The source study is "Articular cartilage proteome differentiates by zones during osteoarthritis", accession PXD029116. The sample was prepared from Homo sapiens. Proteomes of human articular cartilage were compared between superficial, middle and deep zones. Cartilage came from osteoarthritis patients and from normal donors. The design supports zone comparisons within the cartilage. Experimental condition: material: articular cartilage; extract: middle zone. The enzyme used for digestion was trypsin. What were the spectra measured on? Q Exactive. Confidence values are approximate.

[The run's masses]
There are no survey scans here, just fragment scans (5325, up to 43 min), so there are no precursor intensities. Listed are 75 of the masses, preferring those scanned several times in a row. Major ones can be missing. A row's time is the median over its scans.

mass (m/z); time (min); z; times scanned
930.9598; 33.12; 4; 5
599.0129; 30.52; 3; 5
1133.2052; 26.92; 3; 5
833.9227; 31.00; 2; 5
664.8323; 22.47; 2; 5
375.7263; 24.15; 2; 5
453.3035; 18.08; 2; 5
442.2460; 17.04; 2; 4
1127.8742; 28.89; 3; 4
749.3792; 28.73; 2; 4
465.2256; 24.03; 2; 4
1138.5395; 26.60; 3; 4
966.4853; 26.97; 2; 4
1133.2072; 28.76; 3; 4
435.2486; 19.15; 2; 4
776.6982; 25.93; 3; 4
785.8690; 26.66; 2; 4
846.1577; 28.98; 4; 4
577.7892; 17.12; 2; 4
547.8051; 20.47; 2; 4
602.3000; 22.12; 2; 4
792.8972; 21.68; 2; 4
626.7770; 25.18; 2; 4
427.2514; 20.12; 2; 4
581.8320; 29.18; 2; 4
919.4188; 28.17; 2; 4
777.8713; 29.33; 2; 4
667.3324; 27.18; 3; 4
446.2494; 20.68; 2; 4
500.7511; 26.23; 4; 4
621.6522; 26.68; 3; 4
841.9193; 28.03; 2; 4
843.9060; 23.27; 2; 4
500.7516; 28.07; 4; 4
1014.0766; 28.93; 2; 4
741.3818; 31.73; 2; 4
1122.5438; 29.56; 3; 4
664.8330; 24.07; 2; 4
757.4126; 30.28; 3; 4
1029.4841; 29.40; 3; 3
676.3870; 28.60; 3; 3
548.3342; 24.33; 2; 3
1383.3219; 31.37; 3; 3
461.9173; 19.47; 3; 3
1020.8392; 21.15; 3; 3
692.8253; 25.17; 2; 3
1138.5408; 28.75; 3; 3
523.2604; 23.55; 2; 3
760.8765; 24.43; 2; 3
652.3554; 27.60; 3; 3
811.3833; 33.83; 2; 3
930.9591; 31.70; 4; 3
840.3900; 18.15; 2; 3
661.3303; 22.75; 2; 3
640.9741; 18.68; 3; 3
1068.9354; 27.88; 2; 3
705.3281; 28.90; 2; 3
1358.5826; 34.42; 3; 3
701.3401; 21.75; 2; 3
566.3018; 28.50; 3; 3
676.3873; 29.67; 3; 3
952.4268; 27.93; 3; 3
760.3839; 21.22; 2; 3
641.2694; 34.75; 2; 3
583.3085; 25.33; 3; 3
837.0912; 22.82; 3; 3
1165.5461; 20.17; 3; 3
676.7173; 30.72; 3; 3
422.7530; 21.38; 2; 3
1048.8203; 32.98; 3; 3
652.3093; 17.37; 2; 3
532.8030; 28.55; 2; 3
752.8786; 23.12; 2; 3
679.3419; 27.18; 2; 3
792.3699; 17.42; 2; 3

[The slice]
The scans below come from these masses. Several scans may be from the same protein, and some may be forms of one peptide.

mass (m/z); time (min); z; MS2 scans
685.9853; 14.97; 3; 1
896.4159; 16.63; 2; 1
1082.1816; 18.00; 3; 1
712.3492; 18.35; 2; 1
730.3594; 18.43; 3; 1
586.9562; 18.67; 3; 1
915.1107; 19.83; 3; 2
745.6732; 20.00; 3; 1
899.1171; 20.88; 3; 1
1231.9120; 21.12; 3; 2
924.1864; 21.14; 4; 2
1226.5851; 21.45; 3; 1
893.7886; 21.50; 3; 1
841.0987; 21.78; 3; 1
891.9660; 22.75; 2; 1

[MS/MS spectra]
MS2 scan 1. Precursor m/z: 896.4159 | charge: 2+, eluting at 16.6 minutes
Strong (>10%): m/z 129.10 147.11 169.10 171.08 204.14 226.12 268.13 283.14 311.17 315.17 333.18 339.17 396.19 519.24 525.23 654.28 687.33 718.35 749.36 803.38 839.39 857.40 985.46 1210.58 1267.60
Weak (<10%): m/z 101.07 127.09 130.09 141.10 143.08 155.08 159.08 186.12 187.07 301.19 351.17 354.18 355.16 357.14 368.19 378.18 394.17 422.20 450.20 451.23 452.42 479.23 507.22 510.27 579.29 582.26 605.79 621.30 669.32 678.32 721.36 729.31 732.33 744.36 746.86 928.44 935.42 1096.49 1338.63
Likeliest peptide: GEP[Oxidation]GPAGPQGAP[Oxidation]GPAGEEGK
Confidence: moderate
Protein: Collagen alpha-1(II) chain (COL2A1, P02458), if the peptide is right
What each peak is:
y1 +K	147.11
y2 +G	204.14
y3 +E	333.18
y5 +GE	519.24
y7 +PA	687.33
y8 +G	744.36
y9 +P[Oxidation]	857.40
y10 +A	928.44
y11 +G	985.46
y13 +PQ	1210.58
y13 2+	605.79
y14 +G	1267.60
y15 +A	1338.63
y16 2+ +P	718.35
y17 2+ +G	746.86
y18 2+ +P[Oxidation]	803.38
b2 +GE	187.07
b4 +P[Oxidation]G	357.14
b6 +PA	525.23
b7 +G	582.26
b11	935.42
y1-H2O	129.10
y1-NH3	130.09
y2-H2O	186.12
y3-H2O	315.17
y7-H2O	669.32
y9-H2O	839.39
y12-NH3	1096.49
b6-H2O	507.22
a2	159.08
internal GP-CO	127.09
internal PA-CO	141.10
internal P[Oxidation]G-CO	143.08
internal GP	155.08
internal PA	169.10
internal P[Oxidation]G	171.08
internal PQ	226.12
internal P[Oxidation]GP	268.13
internal GPQ	283.14
internal P[Oxidation]GPA	339.17
internal AGPQ	354.18
internal PAGE	355.16
internal P[Oxidation]GPAG	396.19
internal PAGPQ	451.23
imm(Q)	101.07

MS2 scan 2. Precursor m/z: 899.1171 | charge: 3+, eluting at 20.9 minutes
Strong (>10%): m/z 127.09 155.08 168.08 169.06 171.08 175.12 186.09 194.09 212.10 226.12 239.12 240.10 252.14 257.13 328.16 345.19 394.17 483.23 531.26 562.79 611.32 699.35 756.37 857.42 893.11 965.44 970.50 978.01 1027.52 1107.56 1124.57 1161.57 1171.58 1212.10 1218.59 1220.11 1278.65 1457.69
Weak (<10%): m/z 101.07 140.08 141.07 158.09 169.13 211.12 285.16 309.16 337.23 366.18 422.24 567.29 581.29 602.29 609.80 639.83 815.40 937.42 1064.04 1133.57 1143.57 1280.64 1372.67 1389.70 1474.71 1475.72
Likeliest peptide: QGAPGASGDRGPP[Oxidation]GPVGPPGLTGPAGEP[Oxidation]GR
Confidence: moderate
Protein: Collagen alpha-1(II) chain (COL2A1, P02458), if the peptide is right
What each peak is:
y1 +R	175.12
y3 +P[Oxidation]G	345.19
y5 +GE	531.26
y6 +A	602.29
y7 +P	699.35
y8 +G	756.37
y9 +T	857.42
y10 +L	970.50
y11 +G	1027.52
y12 +P	1124.57
y12 2+	562.79
y13 2+ +P	611.32
y14 +G	1278.65
y14 2+	639.83
y21 2+	978.01
y23 2+ +GD	1064.04
y24 2+ +S	1107.56
y26 2+ +GA	1171.58
y27 2+ +P	1220.11
b2 +QG	186.09
b3 +A	257.13
b17	1474.71
y3-NH3	328.16
b2-H2O	168.08
b2-NH3	169.06
b3-H2O	239.12
b3-NH3	240.10
b5-NH3	394.17
b11-NH3	937.42
b17-NH3	1457.69
a1	101.07
a2	158.09
parent-H2O 3+	893.11
internal PG-CO	127.09
internal PG	155.08
internal P[Oxidation]G	171.08
internal GAP	226.12
internal GPP	252.14
internal GPPG	309.16
b17 isotope	1475.72

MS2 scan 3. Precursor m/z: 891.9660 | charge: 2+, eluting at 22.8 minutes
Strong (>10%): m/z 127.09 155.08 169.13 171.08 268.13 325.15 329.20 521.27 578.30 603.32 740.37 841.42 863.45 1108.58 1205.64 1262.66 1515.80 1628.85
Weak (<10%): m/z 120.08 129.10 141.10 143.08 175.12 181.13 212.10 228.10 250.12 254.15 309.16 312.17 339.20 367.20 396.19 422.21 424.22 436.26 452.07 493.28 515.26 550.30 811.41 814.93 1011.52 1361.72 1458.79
Likeliest peptide: GPP[Oxidation]GPVGPPGLTGPAGEPGR
Confidence: strong
Protein: Collagen alpha-1(II) chain (COL2A1, P02458)
What each peak is:
y1 +R	175.12
y3 +PG	329.20
y5 +GE	515.26
y8 +GPA	740.37
y9 +T	841.42
y11 +GL	1011.52
y12 +P	1108.58
y13 +P	1205.64
y13 2+	603.32
y14 +G	1262.66
y15 +V	1361.72
y16 +P	1458.79
y17 +G	1515.80
y18 +P[Oxidation]	1628.85
y18 2+	814.93
y19 2+ +P	863.45
b2 +GP	155.08
b3 +P[Oxidation]	268.13
b4 +G	325.15
b5 +P	422.21
b6 +V	521.27
b7 +G	578.30
y3-NH3	312.17
b3-H2O	250.12
b10-H2O	811.41
a2	127.09
a6	493.28
a7	550.30
internal P[Oxidation]G-CO	143.08
internal P[Oxidation]G	171.08
internal GPV	254.15
internal GPPG	309.16
internal P[Oxidation]GPV	367.20
internal P[Oxidation]GPVG	424.22

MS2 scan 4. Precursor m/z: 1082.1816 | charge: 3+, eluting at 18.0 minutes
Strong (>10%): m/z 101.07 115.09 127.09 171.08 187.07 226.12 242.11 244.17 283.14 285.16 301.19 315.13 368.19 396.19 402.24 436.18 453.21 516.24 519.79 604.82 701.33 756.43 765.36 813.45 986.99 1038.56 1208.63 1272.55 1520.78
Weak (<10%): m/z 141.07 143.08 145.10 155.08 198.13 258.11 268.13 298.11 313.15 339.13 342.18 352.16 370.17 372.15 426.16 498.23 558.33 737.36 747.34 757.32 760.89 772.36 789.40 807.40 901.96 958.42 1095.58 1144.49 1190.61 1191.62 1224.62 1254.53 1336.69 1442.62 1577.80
Likeliest peptide: unassigned

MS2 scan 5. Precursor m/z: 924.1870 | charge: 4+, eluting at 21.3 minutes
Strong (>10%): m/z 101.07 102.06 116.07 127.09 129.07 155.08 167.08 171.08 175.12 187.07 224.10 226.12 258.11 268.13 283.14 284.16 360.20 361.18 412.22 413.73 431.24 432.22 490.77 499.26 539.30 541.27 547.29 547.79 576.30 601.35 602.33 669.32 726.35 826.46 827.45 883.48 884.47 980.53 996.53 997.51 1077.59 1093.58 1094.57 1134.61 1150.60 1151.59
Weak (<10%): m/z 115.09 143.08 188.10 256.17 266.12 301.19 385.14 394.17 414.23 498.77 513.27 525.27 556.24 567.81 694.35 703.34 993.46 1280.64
Likeliest peptide: no peptide assigned

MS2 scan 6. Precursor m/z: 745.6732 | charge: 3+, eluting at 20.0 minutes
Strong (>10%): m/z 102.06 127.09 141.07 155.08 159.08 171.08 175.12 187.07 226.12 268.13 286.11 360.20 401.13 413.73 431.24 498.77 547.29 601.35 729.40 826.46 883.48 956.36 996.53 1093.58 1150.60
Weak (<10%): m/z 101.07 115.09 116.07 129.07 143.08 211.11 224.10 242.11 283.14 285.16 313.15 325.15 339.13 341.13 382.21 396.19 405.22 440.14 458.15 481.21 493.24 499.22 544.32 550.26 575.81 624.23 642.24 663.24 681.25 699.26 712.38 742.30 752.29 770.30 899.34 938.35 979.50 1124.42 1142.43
Likeliest peptide: GEP[Oxidation]GDDGPSGAEGPP[Oxidation]GPQGLAGQR
Confidence: moderate
Protein: Collagen alpha-1(II) chain (COL2A1, P02458), if the peptide is right
What each peak is:
y1 +R	175.12
y3 +GQ	360.20
y4 +A	431.24
y5 +L	544.32
y6 +G	601.35
y7 +Q	729.40
y8 +P	826.46
y8 2+	413.73
y9 +G	883.48
y10 +P[Oxidation]	996.53
y10 2+	498.77
y11 +P	1093.58
y11 2+	547.29
y12 +G	1150.60
y12 2+	575.81
b2 +GE	187.07
b11	956.36
b13 +EG	1142.43
y7-NH3	712.38
y8-NH3 2+	405.22
y10-NH3	979.50
b4-H2O	339.13
b11-H2O	938.35
b13-H2O	1124.42
a2	159.08
internal GP-CO	127.09
internal GA	129.07
internal P[Oxidation]G-CO	143.08
internal GP	155.08
internal P[Oxidation]G	171.08
internal PP[Oxidation]	211.11
internal GPS-H2O	224.10
internal PQ	226.12
internal GPS	242.11
internal GPP[Oxidation]	268.13
internal GPQ	283.14
internal P[Oxidation]GD	286.11
internal PSGA	313.15
internal GPP[Oxidation]G	325.15
internal P[Oxidation]GPQ	396.19
internal P[Oxidation]GDD	401.13
internal P[Oxidation]GDDG	458.15
internal PP[Oxidation]GPQ	493.24
internal PSGAEG	499.22
internal PP[Oxidation]GPQG	550.26
imm(Q)	101.07
imm(E)	102.06

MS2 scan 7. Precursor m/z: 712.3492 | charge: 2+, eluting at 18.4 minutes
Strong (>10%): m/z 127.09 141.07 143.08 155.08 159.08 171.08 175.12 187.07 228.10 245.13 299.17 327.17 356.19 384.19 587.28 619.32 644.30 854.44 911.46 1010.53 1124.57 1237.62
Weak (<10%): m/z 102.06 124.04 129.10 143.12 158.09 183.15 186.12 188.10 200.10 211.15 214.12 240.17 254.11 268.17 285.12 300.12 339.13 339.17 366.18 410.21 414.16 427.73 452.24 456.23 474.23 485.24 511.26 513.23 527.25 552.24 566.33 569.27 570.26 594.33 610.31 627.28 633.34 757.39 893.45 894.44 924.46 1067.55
Likeliest peptide: GEP[Oxidation]GGVGPIGP[Oxidation]P[Oxidation]GER
Confidence: moderate
Protein: Collagen alpha-1(II) chain (COL2A1, P02458), if the peptide is right
What each peak is:
y1 +R	175.12
y4 +P[Oxidation]GE	474.23
y5 +P[Oxidation]	587.28
y6 +G	644.30
y7 +I	757.39
y8 +P	854.44
y8 2+	427.73
y9 +G	911.46
y9 2+	456.23
y10 +V	1010.53
y11 +G	1067.55
y12 +G	1124.57
y13 +P[Oxidation]	1237.62
y13 2+	619.32
b2 +GE	187.07
b3 +P[Oxidation]	300.12
b5 +GG	414.16
b6 +V	513.23
b7 +G	570.26
y1-NH3	158.09
y5-H2O	569.27
y6-NH3	627.28
y9-H2O	893.45
y9-NH3	894.44
y13-H2O 2+	610.31
b4-H2O	339.13
b7-H2O	552.24
a2	159.08
a6	485.24
internal GP-CO	127.09
internal P[Oxidation]G-CO	143.08
internal GP	155.08
internal P[Oxidation]G	171.08
internal PI-CO	183.15
internal PI	211.15
internal GGV	214.12
internal P[Oxidation]GG	228.10
internal GPI	268.17
internal P[Oxidation]GGV	327.17
internal P[Oxidation]GGVG	384.19
imm(E)	102.06

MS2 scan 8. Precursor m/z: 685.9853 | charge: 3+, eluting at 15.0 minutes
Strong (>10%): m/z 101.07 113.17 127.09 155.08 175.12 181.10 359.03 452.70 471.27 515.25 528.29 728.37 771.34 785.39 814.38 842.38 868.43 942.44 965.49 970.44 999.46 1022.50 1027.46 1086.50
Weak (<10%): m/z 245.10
Likeliest peptide: QGDRGEAGAQGP[Oxidation]MGP[Oxidation]SGPAGAR
Confidence: very weak
Next best: QGDRGEAGAQGPM[Oxidation]GP[Oxidation]SGPAGAR [very weak]
The fragments leave the site open.
Protein: Collagen alpha-1(II) chain (COL2A1, P02458), if the peptide is right
What each peak is (top candidate):
y1 +R	175.12
y5	471.27
y6 +G	528.29
y8 +P[Oxidation]S	728.37
y9 +G	785.39
y11 2+ +P[Oxidation]M	515.25
y12 +G	1086.50
b8	771.34
b9 +A	842.38
b10 +Q	970.44
b11 +G	1027.46
a1	101.07
a9	814.38
a10	942.44
a11	999.46
internal GP-CO	127.09
internal GP	155.08
internal P[Oxidation]M	245.10

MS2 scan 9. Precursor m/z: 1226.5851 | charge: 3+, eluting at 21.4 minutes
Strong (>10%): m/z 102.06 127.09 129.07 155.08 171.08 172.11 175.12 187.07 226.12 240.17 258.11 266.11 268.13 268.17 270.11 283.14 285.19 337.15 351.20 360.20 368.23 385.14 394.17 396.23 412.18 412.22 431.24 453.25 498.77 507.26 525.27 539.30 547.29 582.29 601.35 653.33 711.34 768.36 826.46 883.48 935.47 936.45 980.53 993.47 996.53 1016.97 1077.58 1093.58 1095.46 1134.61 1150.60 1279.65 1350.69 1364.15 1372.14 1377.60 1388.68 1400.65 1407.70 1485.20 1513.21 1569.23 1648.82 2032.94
Likeliest peptide: AGEPGLQGPAGPP[Oxidation]GEKGEPGDDGPSGAEGPP[Oxidation]GPQGLAGQR
Confidence: moderate
Protein: Collagen alpha-1(II) chain (COL2A1, P02458), if the peptide is right
What each peak is:
y1 +R	175.12
y3 +GQ	360.20
y4 +A	431.24
y6 +GL	601.35
y8 +PQ	826.46
y9 +G	883.48
y10 +P[Oxidation]	996.53
y10 2+	498.77
y11 +P	1093.58
y11 2+	547.29
y12 +G	1150.60
y13 +E	1279.65
y14 +A	1350.69
y15 +G	1407.70
y18 +GPS	1648.82
y22	2032.94
y22 2+	1016.97
y29 2+	1372.14
y30 2+ +G	1400.65
y33 2+ +GPA	1513.21
b2 +AG	129.07
b3 +E	258.11
b5 +PG	412.18
b6 +L	525.27
b7 +Q	653.33
b11	935.47
b4-H2O	337.15
b5-H2O	394.17
b6-H2O	507.26
internal PG-CO	127.09
internal PG	155.08
internal P[Oxidation]G	171.08
internal GE	187.07
internal PQ	226.12
internal GPP[Oxidation]	268.13
internal PGL	268.17
internal PGD	270.11
internal QGP	283.14
internal PGDD	385.14
internal PGLQ	396.23
internal KGEP	412.22
internal PGLQG	453.25
internal PP[Oxidation]GEKG	582.29
imm(E)	102.06

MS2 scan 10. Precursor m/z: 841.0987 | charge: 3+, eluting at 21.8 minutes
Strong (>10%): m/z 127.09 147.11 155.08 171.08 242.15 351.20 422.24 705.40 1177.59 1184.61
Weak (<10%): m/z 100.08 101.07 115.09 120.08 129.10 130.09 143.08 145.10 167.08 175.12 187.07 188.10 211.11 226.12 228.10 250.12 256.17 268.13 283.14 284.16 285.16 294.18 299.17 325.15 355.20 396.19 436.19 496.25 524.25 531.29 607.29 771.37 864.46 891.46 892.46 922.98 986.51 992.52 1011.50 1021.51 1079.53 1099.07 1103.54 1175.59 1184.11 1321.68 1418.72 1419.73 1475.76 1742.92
Likeliest peptide: GPP[Oxidation]GPQGATGPLGP[Oxidation]KGQTGEP[Oxidation]GIAGFK
Confidence: moderate
Protein: Collagen alpha-1(II) chain (COL2A1, P02458), if the peptide is right
What each peak is:
y1 +K	147.11
y2 +F	294.18
y3 +G	351.20
y4 +A	422.24
y7 +P[Oxidation]GI	705.40
y9 +GE	891.46
y10 +T	992.52
y12 +GQ	1177.59
y14 +P[Oxidation]K	1418.72
y15 +G	1475.76
y18 +GPL	1742.92
y21 2+ +GAT	986.51
y23 2+ +PQ	1099.07
y25 2+ +P[Oxidation]G	1184.11
b2 +GP	155.08
b3 +P[Oxidation]	268.13
b4 +G	325.15
b7 +PQG	607.29
y1-H2O	129.10
y1-NH3	130.09
y25-NH3 2+	1175.59
b3-H2O	250.12
a2	127.09
internal P[Oxidation]G-CO	143.08
internal P[Oxidation]G	171.08
internal GE	187.07
internal PP[Oxidation]	211.11
internal PQ	226.12
internal P[Oxidation]K	242.15
internal GPQ	283.14
internal LGP[Oxidation]	284.16
internal GP[Oxidation]K	299.17
internal P[Oxidation]GIA	355.20
internal P[Oxidation]GPQ	396.19
internal P[Oxidation]GPQGA	524.25
imm(Q)	101.07
imm(F)	120.08
y25 2+ isotope	1184.61
y14 isotope	1419.73

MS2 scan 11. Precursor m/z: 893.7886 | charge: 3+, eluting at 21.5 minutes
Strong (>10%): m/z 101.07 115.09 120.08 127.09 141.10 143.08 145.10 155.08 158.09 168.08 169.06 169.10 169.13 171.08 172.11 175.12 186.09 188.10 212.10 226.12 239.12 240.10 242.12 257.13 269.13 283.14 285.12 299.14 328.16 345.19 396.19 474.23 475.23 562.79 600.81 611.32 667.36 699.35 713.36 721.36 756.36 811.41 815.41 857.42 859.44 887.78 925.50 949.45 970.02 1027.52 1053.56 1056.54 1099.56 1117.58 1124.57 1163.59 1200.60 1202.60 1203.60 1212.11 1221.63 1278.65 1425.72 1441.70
Likeliest peptide: QGAPGASGDRGPPGPVGPPGLTGPAGEP[Oxidation]GR
Confidence: moderate
Protein: Collagen alpha-1(II) chain (COL2A1, P02458), if the peptide is right
What each peak is:
y1 +R	175.12
y3 +P[Oxidation]G	345.19
y4 +E	474.23
y7 +PAG	699.35
y8 +G	756.36
y9 +T	857.42
y11 +GL	1027.52
y12 +P	1124.57
y12 2+	562.79
y13 +P	1221.63
y13 2+	611.32
y14 +G	1278.65
y21 2+	970.02
y24 2+ +SGD	1099.56
y26 2+ +GA	1163.59
y27 2+ +P	1212.11
b2 +QG	186.09
b3 +A	257.13
y3-NH3	328.16
b2-H2O	168.08
b2-NH3	169.06
b3-H2O	239.12
b3-NH3	240.10
b17-NH3	1441.70
a1	101.07
a2	158.09
parent-H2O 3+	887.78
internal PG-CO	127.09
internal AP-CO	141.10
internal P[Oxidation]G-CO	143.08
internal PG	155.08
internal AP	169.10
internal P[Oxidation]G	171.08
internal GAP	226.12
internal GAPG	283.14

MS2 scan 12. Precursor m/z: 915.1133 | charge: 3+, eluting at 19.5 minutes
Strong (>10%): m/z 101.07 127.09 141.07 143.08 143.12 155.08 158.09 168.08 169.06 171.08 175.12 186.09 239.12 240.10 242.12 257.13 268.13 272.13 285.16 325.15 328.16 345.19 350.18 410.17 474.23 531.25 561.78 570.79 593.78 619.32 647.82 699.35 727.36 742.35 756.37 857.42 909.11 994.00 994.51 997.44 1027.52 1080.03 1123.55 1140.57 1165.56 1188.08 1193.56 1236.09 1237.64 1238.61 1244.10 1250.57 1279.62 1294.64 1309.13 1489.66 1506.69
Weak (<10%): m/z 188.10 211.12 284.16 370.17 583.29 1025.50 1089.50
Likeliest peptide: QGAP[Oxidation]GASGDRGPP[Oxidation]GP[Oxidation]VGPP[Oxidation]GLTGPAGEP[Oxidation]GR
Confidence: very weak
Next best: QGAP[Oxidation]GASGDRGP[Oxidation]P[Oxidation]GPVGPP[Oxidation]GLTGPAGEP[Oxidation]GR [very weak]
The fragments leave the site open.
Protein: Collagen alpha-1(II) chain (COL2A1, P02458), if the peptide is right
What each peak is (top candidate):
y1 +R	175.12
y3 +P[Oxidation]G	345.19
y4 +E	474.23
y5 +G	531.25
y7 +PA	699.35
y7 2+	350.18
y8 +G	756.37
y9 +T	857.42
y11 +GL	1027.52
y12 +P[Oxidation]	1140.57
y12 2+	570.79
y13 +P	1237.64
y13 2+	619.32
y14 +G	1294.64
y14 2+	647.82
y21 2+	994.00
y23 2+ +GD	1080.03
y24 2+ +S	1123.55
y27 2+ +P[Oxidation]GA	1244.10
y28 2+ +A	1279.62
b2 +QG	186.09
b3 +A	257.13
b4 +P[Oxidation]	370.17
b17	1506.69
y3-NH3	328.16
y12-H2O 2+	561.78
b2-H2O	168.08
b2-NH3	169.06
b3-H2O	239.12
b3-NH3	240.10
b5-NH3	410.17
b17-NH3	1489.66
a1	101.07
a2	158.09
parent-H2O 3+	909.11
internal GP-CO	127.09
internal P[Oxidation]G-CO	143.08
internal GP	155.08
internal P[Oxidation]G	171.08
internal GAP[Oxidation]	242.12
internal GPP[Oxidation]	268.13
internal P[Oxidation]GL	284.16
internal GPP[Oxidation]G	325.15
y21 2+ isotope	994.51

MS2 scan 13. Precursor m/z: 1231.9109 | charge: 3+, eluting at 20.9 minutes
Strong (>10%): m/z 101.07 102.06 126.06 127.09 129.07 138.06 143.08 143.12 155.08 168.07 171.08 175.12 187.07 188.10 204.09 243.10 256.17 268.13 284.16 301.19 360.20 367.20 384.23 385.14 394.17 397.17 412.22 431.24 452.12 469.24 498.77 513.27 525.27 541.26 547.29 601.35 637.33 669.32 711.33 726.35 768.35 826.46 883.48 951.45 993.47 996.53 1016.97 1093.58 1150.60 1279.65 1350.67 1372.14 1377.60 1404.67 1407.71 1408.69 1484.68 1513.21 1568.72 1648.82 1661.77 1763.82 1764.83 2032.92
Likeliest peptide: AGEP[Oxidation]GLQGPAGPP[Oxidation]GEKGEPGDDGPSGAEGPP[Oxidation]GPQGLAGQR
Confidence: moderate
Protein: Collagen alpha-1(II) chain (COL2A1, P02458), if the peptide is right
What each peak is:
y1 +R	175.12
y3 +GQ	360.20
y4 +A	431.24
y6 +GL	601.35
y8 +PQ	826.46
y9 +G	883.48
y10 +P[Oxidation]	996.53
y10 2+	498.77
y11 +P	1093.58
y11 2+	547.29
y12 +G	1150.60
y13 +E	1279.65
y14 +A	1350.67
y15 +G	1407.71
y18 +GPS	1648.82
y22 2+	1016.97
y29 2+	1372.14
y32 2+ +PAG	1484.68
y33 2+ +G	1513.21
b2 +AG	129.07
b6	541.26
b7 +Q	669.32
b8 +G	726.35
b11 +PAG	951.45
b18	1661.77
y34-NH3 2+	1568.72
a2	101.07
a6	513.27
internal GP-CO	127.09
internal P[Oxidation]G-CO	143.08
internal GP	155.08
internal P[Oxidation]G	171.08
internal GE	187.07
internal EP[Oxidation]	243.10
internal GPP[Oxidation]	268.13
internal P[Oxidation]GL	284.16
internal PGDD	385.14
internal PP[Oxidation]GE	397.17
internal P[Oxidation]GLQ	412.22
internal P[Oxidation]GLQG	469.24
internal PP[Oxidation]GEK	525.27
imm(E)	102.06

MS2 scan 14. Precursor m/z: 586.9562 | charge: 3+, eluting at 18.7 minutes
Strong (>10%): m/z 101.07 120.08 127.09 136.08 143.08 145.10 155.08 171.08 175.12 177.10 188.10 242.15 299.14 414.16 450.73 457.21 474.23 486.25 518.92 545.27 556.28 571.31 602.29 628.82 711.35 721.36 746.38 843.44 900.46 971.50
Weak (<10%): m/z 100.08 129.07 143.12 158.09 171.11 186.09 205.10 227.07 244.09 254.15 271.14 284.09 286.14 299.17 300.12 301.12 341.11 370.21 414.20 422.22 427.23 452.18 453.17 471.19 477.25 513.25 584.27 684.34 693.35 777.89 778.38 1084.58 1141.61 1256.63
Likeliest peptide: GFP[Oxidation]GQDGLAGP[Oxidation]KGAP[Oxidation]GER
Confidence: moderate
Protein: Collagen alpha-1(II) chain (COL2A1, P02458), if the peptide is right
What each peak is:
y1 +R	175.12
y4 +P[Oxidation]GE	474.23
y5 +A	545.27
y6 +G	602.29
y8 +P[Oxidation]K	843.44
y8 2+	422.22
y9 +G	900.46
y9 2+	450.73
y10 +A	971.50
y10 2+	486.25
y11 +L	1084.58
y12 +G	1141.61
y12 2+	571.31
y13 +D	1256.63
y13 2+	628.82
y15 2+ +GQ	721.36
y16 2+ +P[Oxidation]	777.89
y16 3+	518.92
b2 +GF	205.10
y1-NH3	158.09
y4-NH3	457.21
y10-H2O 2+	477.25
y14-NH3 2+	684.34
a2	177.10
internal AG	129.07
internal P[Oxidation]G-CO	143.08
internal GL-CO	143.12
internal P[Oxidation]G	171.08
internal GL	171.11
internal GQ	186.09
internal P[Oxidation]K	242.15
internal QD	244.09
internal DGL	286.14
internal P[Oxidation]GQ	299.14
internal GP[Oxidation]K	299.17
internal P[Oxidation]GE	300.12
internal GQD	301.12
internal AGP[Oxidation]K	370.21
internal P[Oxidation]GQD	414.16
internal QDGL	414.20
internal P[Oxidation]GQDG	471.19
internal P[Oxidation]GQDGL	584.27
imm(Q)	101.07
imm(F)	120.08
y16 2+ isotope	778.38

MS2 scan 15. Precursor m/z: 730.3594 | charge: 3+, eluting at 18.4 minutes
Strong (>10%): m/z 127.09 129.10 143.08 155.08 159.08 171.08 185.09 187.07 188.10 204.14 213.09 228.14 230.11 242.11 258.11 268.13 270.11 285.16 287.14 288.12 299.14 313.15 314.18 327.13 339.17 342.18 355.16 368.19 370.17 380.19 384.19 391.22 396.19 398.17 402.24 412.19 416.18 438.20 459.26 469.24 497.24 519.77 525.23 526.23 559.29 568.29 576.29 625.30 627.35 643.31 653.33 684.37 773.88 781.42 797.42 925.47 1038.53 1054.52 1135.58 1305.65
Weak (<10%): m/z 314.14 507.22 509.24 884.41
Likeliest peptide: GETGAVGAP[Oxidation]GAP[Oxidation]GPP[Oxidation]GSPGPAGPTGK
Confidence: moderate
Protein: Collagen alpha-1(II) chain (COL2A1, P02458), if the peptide is right
What each peak is:
y2 +GK	204.14
y4 +PT	402.24
y5 +G	459.26
y7 +PA	627.35
y7 2+	314.18
y8 +G	684.37
y9 +P	781.42
y9 2+	391.22
y11 +GS	925.47
y12 +P[Oxidation]	1038.53
y12 2+	519.77
y13 +P	1135.58
y13 2+	568.29
y15 +P[Oxidation]G	1305.65
y15 2+	653.33
y18 2+ +P[Oxidation]GA	773.88
b2 +GE	187.07
b3 +T	288.12
b5 +GA	416.18
b8 +VGA	643.31
b11 +P[Oxidation]GA	884.41
y1-H2O	129.10
y13-H2O 2+	559.29
b3-H2O	270.11
b4-H2O	327.13
b5-H2O	398.17
b6-H2O	497.24
b8-H2O	625.30
a2	159.08
internal GP-CO	127.09
internal P[Oxidation]G-CO	143.08
internal GP	155.08
internal P[Oxidation]G	171.08
internal AP[Oxidation]	185.09
internal GAV	228.14
internal TGA	230.11
internal GAP[Oxidation]	242.11
internal P[Oxidation]GS	258.11
internal P[Oxidation]GP	268.13
internal GAVG	285.16
internal GAP[Oxidation]G	299.14
internal AP[Oxidation]GA	313.15
internal AP[Oxidation]GP	339.17
internal P[Oxidation]GAP[Oxidation]	355.16
internal PGPAG	380.19
internal P[Oxidation]GAP[Oxidation]G	412.19
internal P[Oxidation]GPP[Oxidation]G	438.20
internal P[Oxidation]GAP[Oxidation]GP	509.24
internal P[Oxidation]GPP[Oxidation]GS	525.23

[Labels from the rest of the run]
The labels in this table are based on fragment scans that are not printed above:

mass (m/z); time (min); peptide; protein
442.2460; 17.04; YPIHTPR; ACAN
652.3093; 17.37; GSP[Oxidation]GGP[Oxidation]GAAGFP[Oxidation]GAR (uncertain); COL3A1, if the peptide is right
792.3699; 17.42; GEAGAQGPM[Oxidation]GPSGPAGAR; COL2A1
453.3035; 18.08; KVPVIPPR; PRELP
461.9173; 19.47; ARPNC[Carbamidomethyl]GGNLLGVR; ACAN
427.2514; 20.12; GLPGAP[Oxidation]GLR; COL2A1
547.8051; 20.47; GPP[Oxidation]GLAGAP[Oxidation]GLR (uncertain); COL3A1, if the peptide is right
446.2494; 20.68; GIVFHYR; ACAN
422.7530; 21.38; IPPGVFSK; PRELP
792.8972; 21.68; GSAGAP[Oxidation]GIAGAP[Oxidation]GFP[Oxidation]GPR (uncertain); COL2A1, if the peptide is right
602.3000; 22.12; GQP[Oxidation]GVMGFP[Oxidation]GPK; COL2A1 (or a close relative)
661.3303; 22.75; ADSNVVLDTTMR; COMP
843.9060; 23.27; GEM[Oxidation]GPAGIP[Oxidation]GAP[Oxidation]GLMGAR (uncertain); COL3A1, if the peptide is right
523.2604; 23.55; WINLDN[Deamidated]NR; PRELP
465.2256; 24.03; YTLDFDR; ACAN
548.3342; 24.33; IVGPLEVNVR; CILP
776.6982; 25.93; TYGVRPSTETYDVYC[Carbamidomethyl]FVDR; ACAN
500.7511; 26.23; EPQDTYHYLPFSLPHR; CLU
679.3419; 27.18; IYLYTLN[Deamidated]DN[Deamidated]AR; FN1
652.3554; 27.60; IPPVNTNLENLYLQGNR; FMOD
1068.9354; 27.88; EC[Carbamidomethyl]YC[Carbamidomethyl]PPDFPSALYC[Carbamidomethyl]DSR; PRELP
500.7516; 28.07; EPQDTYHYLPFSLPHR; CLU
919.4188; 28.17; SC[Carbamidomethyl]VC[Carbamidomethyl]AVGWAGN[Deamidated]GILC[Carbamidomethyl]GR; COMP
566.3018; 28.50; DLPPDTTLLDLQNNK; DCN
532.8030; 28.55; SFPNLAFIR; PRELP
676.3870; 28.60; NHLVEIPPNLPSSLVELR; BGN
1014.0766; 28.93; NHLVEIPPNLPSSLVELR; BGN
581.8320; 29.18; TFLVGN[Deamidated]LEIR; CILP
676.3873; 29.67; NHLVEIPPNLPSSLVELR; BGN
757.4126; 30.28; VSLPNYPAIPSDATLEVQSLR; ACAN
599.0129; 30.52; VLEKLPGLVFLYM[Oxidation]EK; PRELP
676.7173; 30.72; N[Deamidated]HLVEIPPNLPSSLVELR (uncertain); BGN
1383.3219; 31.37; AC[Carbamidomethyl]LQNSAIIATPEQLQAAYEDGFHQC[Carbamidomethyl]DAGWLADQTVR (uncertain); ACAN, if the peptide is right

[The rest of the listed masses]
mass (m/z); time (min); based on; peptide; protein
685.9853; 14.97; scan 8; QGDRGEAGAQGP[Oxidation]MGP[Oxidation]SGPAGAR (only a guess); COL2A1, if the peptide is right
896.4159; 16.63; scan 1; GEP[Oxidation]GPAGPQGAP[Oxidation]GPAGEEGK (uncertain); COL2A1, if the peptide is right
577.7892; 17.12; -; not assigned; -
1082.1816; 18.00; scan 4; not assigned; -
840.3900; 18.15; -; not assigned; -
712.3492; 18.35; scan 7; GEP[Oxidation]GGVGPIGP[Oxidation]P[Oxidation]GER (uncertain); COL2A1, if the peptide is right
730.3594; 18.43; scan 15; GETGAVGAP[Oxidation]GAP[Oxidation]GPP[Oxidation]GSPGPAGPTGK (uncertain); COL2A1, if the peptide is right
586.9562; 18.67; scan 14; GFP[Oxidation]GQDGLAGP[Oxidation]KGAP[Oxidation]GER (uncertain); COL2A1, if the peptide is right
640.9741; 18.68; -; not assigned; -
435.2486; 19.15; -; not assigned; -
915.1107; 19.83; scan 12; QGAP[Oxidation]GASGDRGPP[Oxidation]GP[Oxidation]VGPP[Oxidation]GLTGPAGEP[Oxidation]GR (only a guess); COL2A1, if the peptide is right
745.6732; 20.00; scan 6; GEP[Oxidation]GDDGPSGAEGPP[Oxidation]GPQGLAGQR (uncertain); COL2A1, if the peptide is right
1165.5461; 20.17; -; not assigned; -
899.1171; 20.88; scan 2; QGAPGASGDRGPP[Oxidation]GPVGPPGLTGPAGEP[Oxidation]GR (uncertain); COL2A1, if the peptide is right
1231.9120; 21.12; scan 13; AGEP[Oxidation]GLQGPAGPP[Oxidation]GEKGEPGDDGPSGAEGPP[Oxidation]GPQGLAGQR (uncertain); COL2A1, if the peptide is right
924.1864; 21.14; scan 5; not assigned; -
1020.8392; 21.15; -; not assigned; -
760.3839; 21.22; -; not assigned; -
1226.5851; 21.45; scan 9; AGEPGLQGPAGPP[Oxidation]GEKGEPGDDGPSGAEGPP[Oxidation]GPQGLAGQR (uncertain); COL2A1, if the peptide is right
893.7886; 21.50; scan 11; QGAPGASGDRGPPGPVGPPGLTGPAGEP[Oxidation]GR (uncertain); COL2A1, if the peptide is right
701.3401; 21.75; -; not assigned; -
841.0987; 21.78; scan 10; GPP[Oxidation]GPQGATGPLGP[Oxidation]KGQTGEP[Oxidation]GIAGFK (uncertain); COL2A1, if the peptide is right
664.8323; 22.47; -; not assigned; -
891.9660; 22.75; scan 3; GPP[Oxidation]GPVGPPGLTGPAGEPGR; COL2A1
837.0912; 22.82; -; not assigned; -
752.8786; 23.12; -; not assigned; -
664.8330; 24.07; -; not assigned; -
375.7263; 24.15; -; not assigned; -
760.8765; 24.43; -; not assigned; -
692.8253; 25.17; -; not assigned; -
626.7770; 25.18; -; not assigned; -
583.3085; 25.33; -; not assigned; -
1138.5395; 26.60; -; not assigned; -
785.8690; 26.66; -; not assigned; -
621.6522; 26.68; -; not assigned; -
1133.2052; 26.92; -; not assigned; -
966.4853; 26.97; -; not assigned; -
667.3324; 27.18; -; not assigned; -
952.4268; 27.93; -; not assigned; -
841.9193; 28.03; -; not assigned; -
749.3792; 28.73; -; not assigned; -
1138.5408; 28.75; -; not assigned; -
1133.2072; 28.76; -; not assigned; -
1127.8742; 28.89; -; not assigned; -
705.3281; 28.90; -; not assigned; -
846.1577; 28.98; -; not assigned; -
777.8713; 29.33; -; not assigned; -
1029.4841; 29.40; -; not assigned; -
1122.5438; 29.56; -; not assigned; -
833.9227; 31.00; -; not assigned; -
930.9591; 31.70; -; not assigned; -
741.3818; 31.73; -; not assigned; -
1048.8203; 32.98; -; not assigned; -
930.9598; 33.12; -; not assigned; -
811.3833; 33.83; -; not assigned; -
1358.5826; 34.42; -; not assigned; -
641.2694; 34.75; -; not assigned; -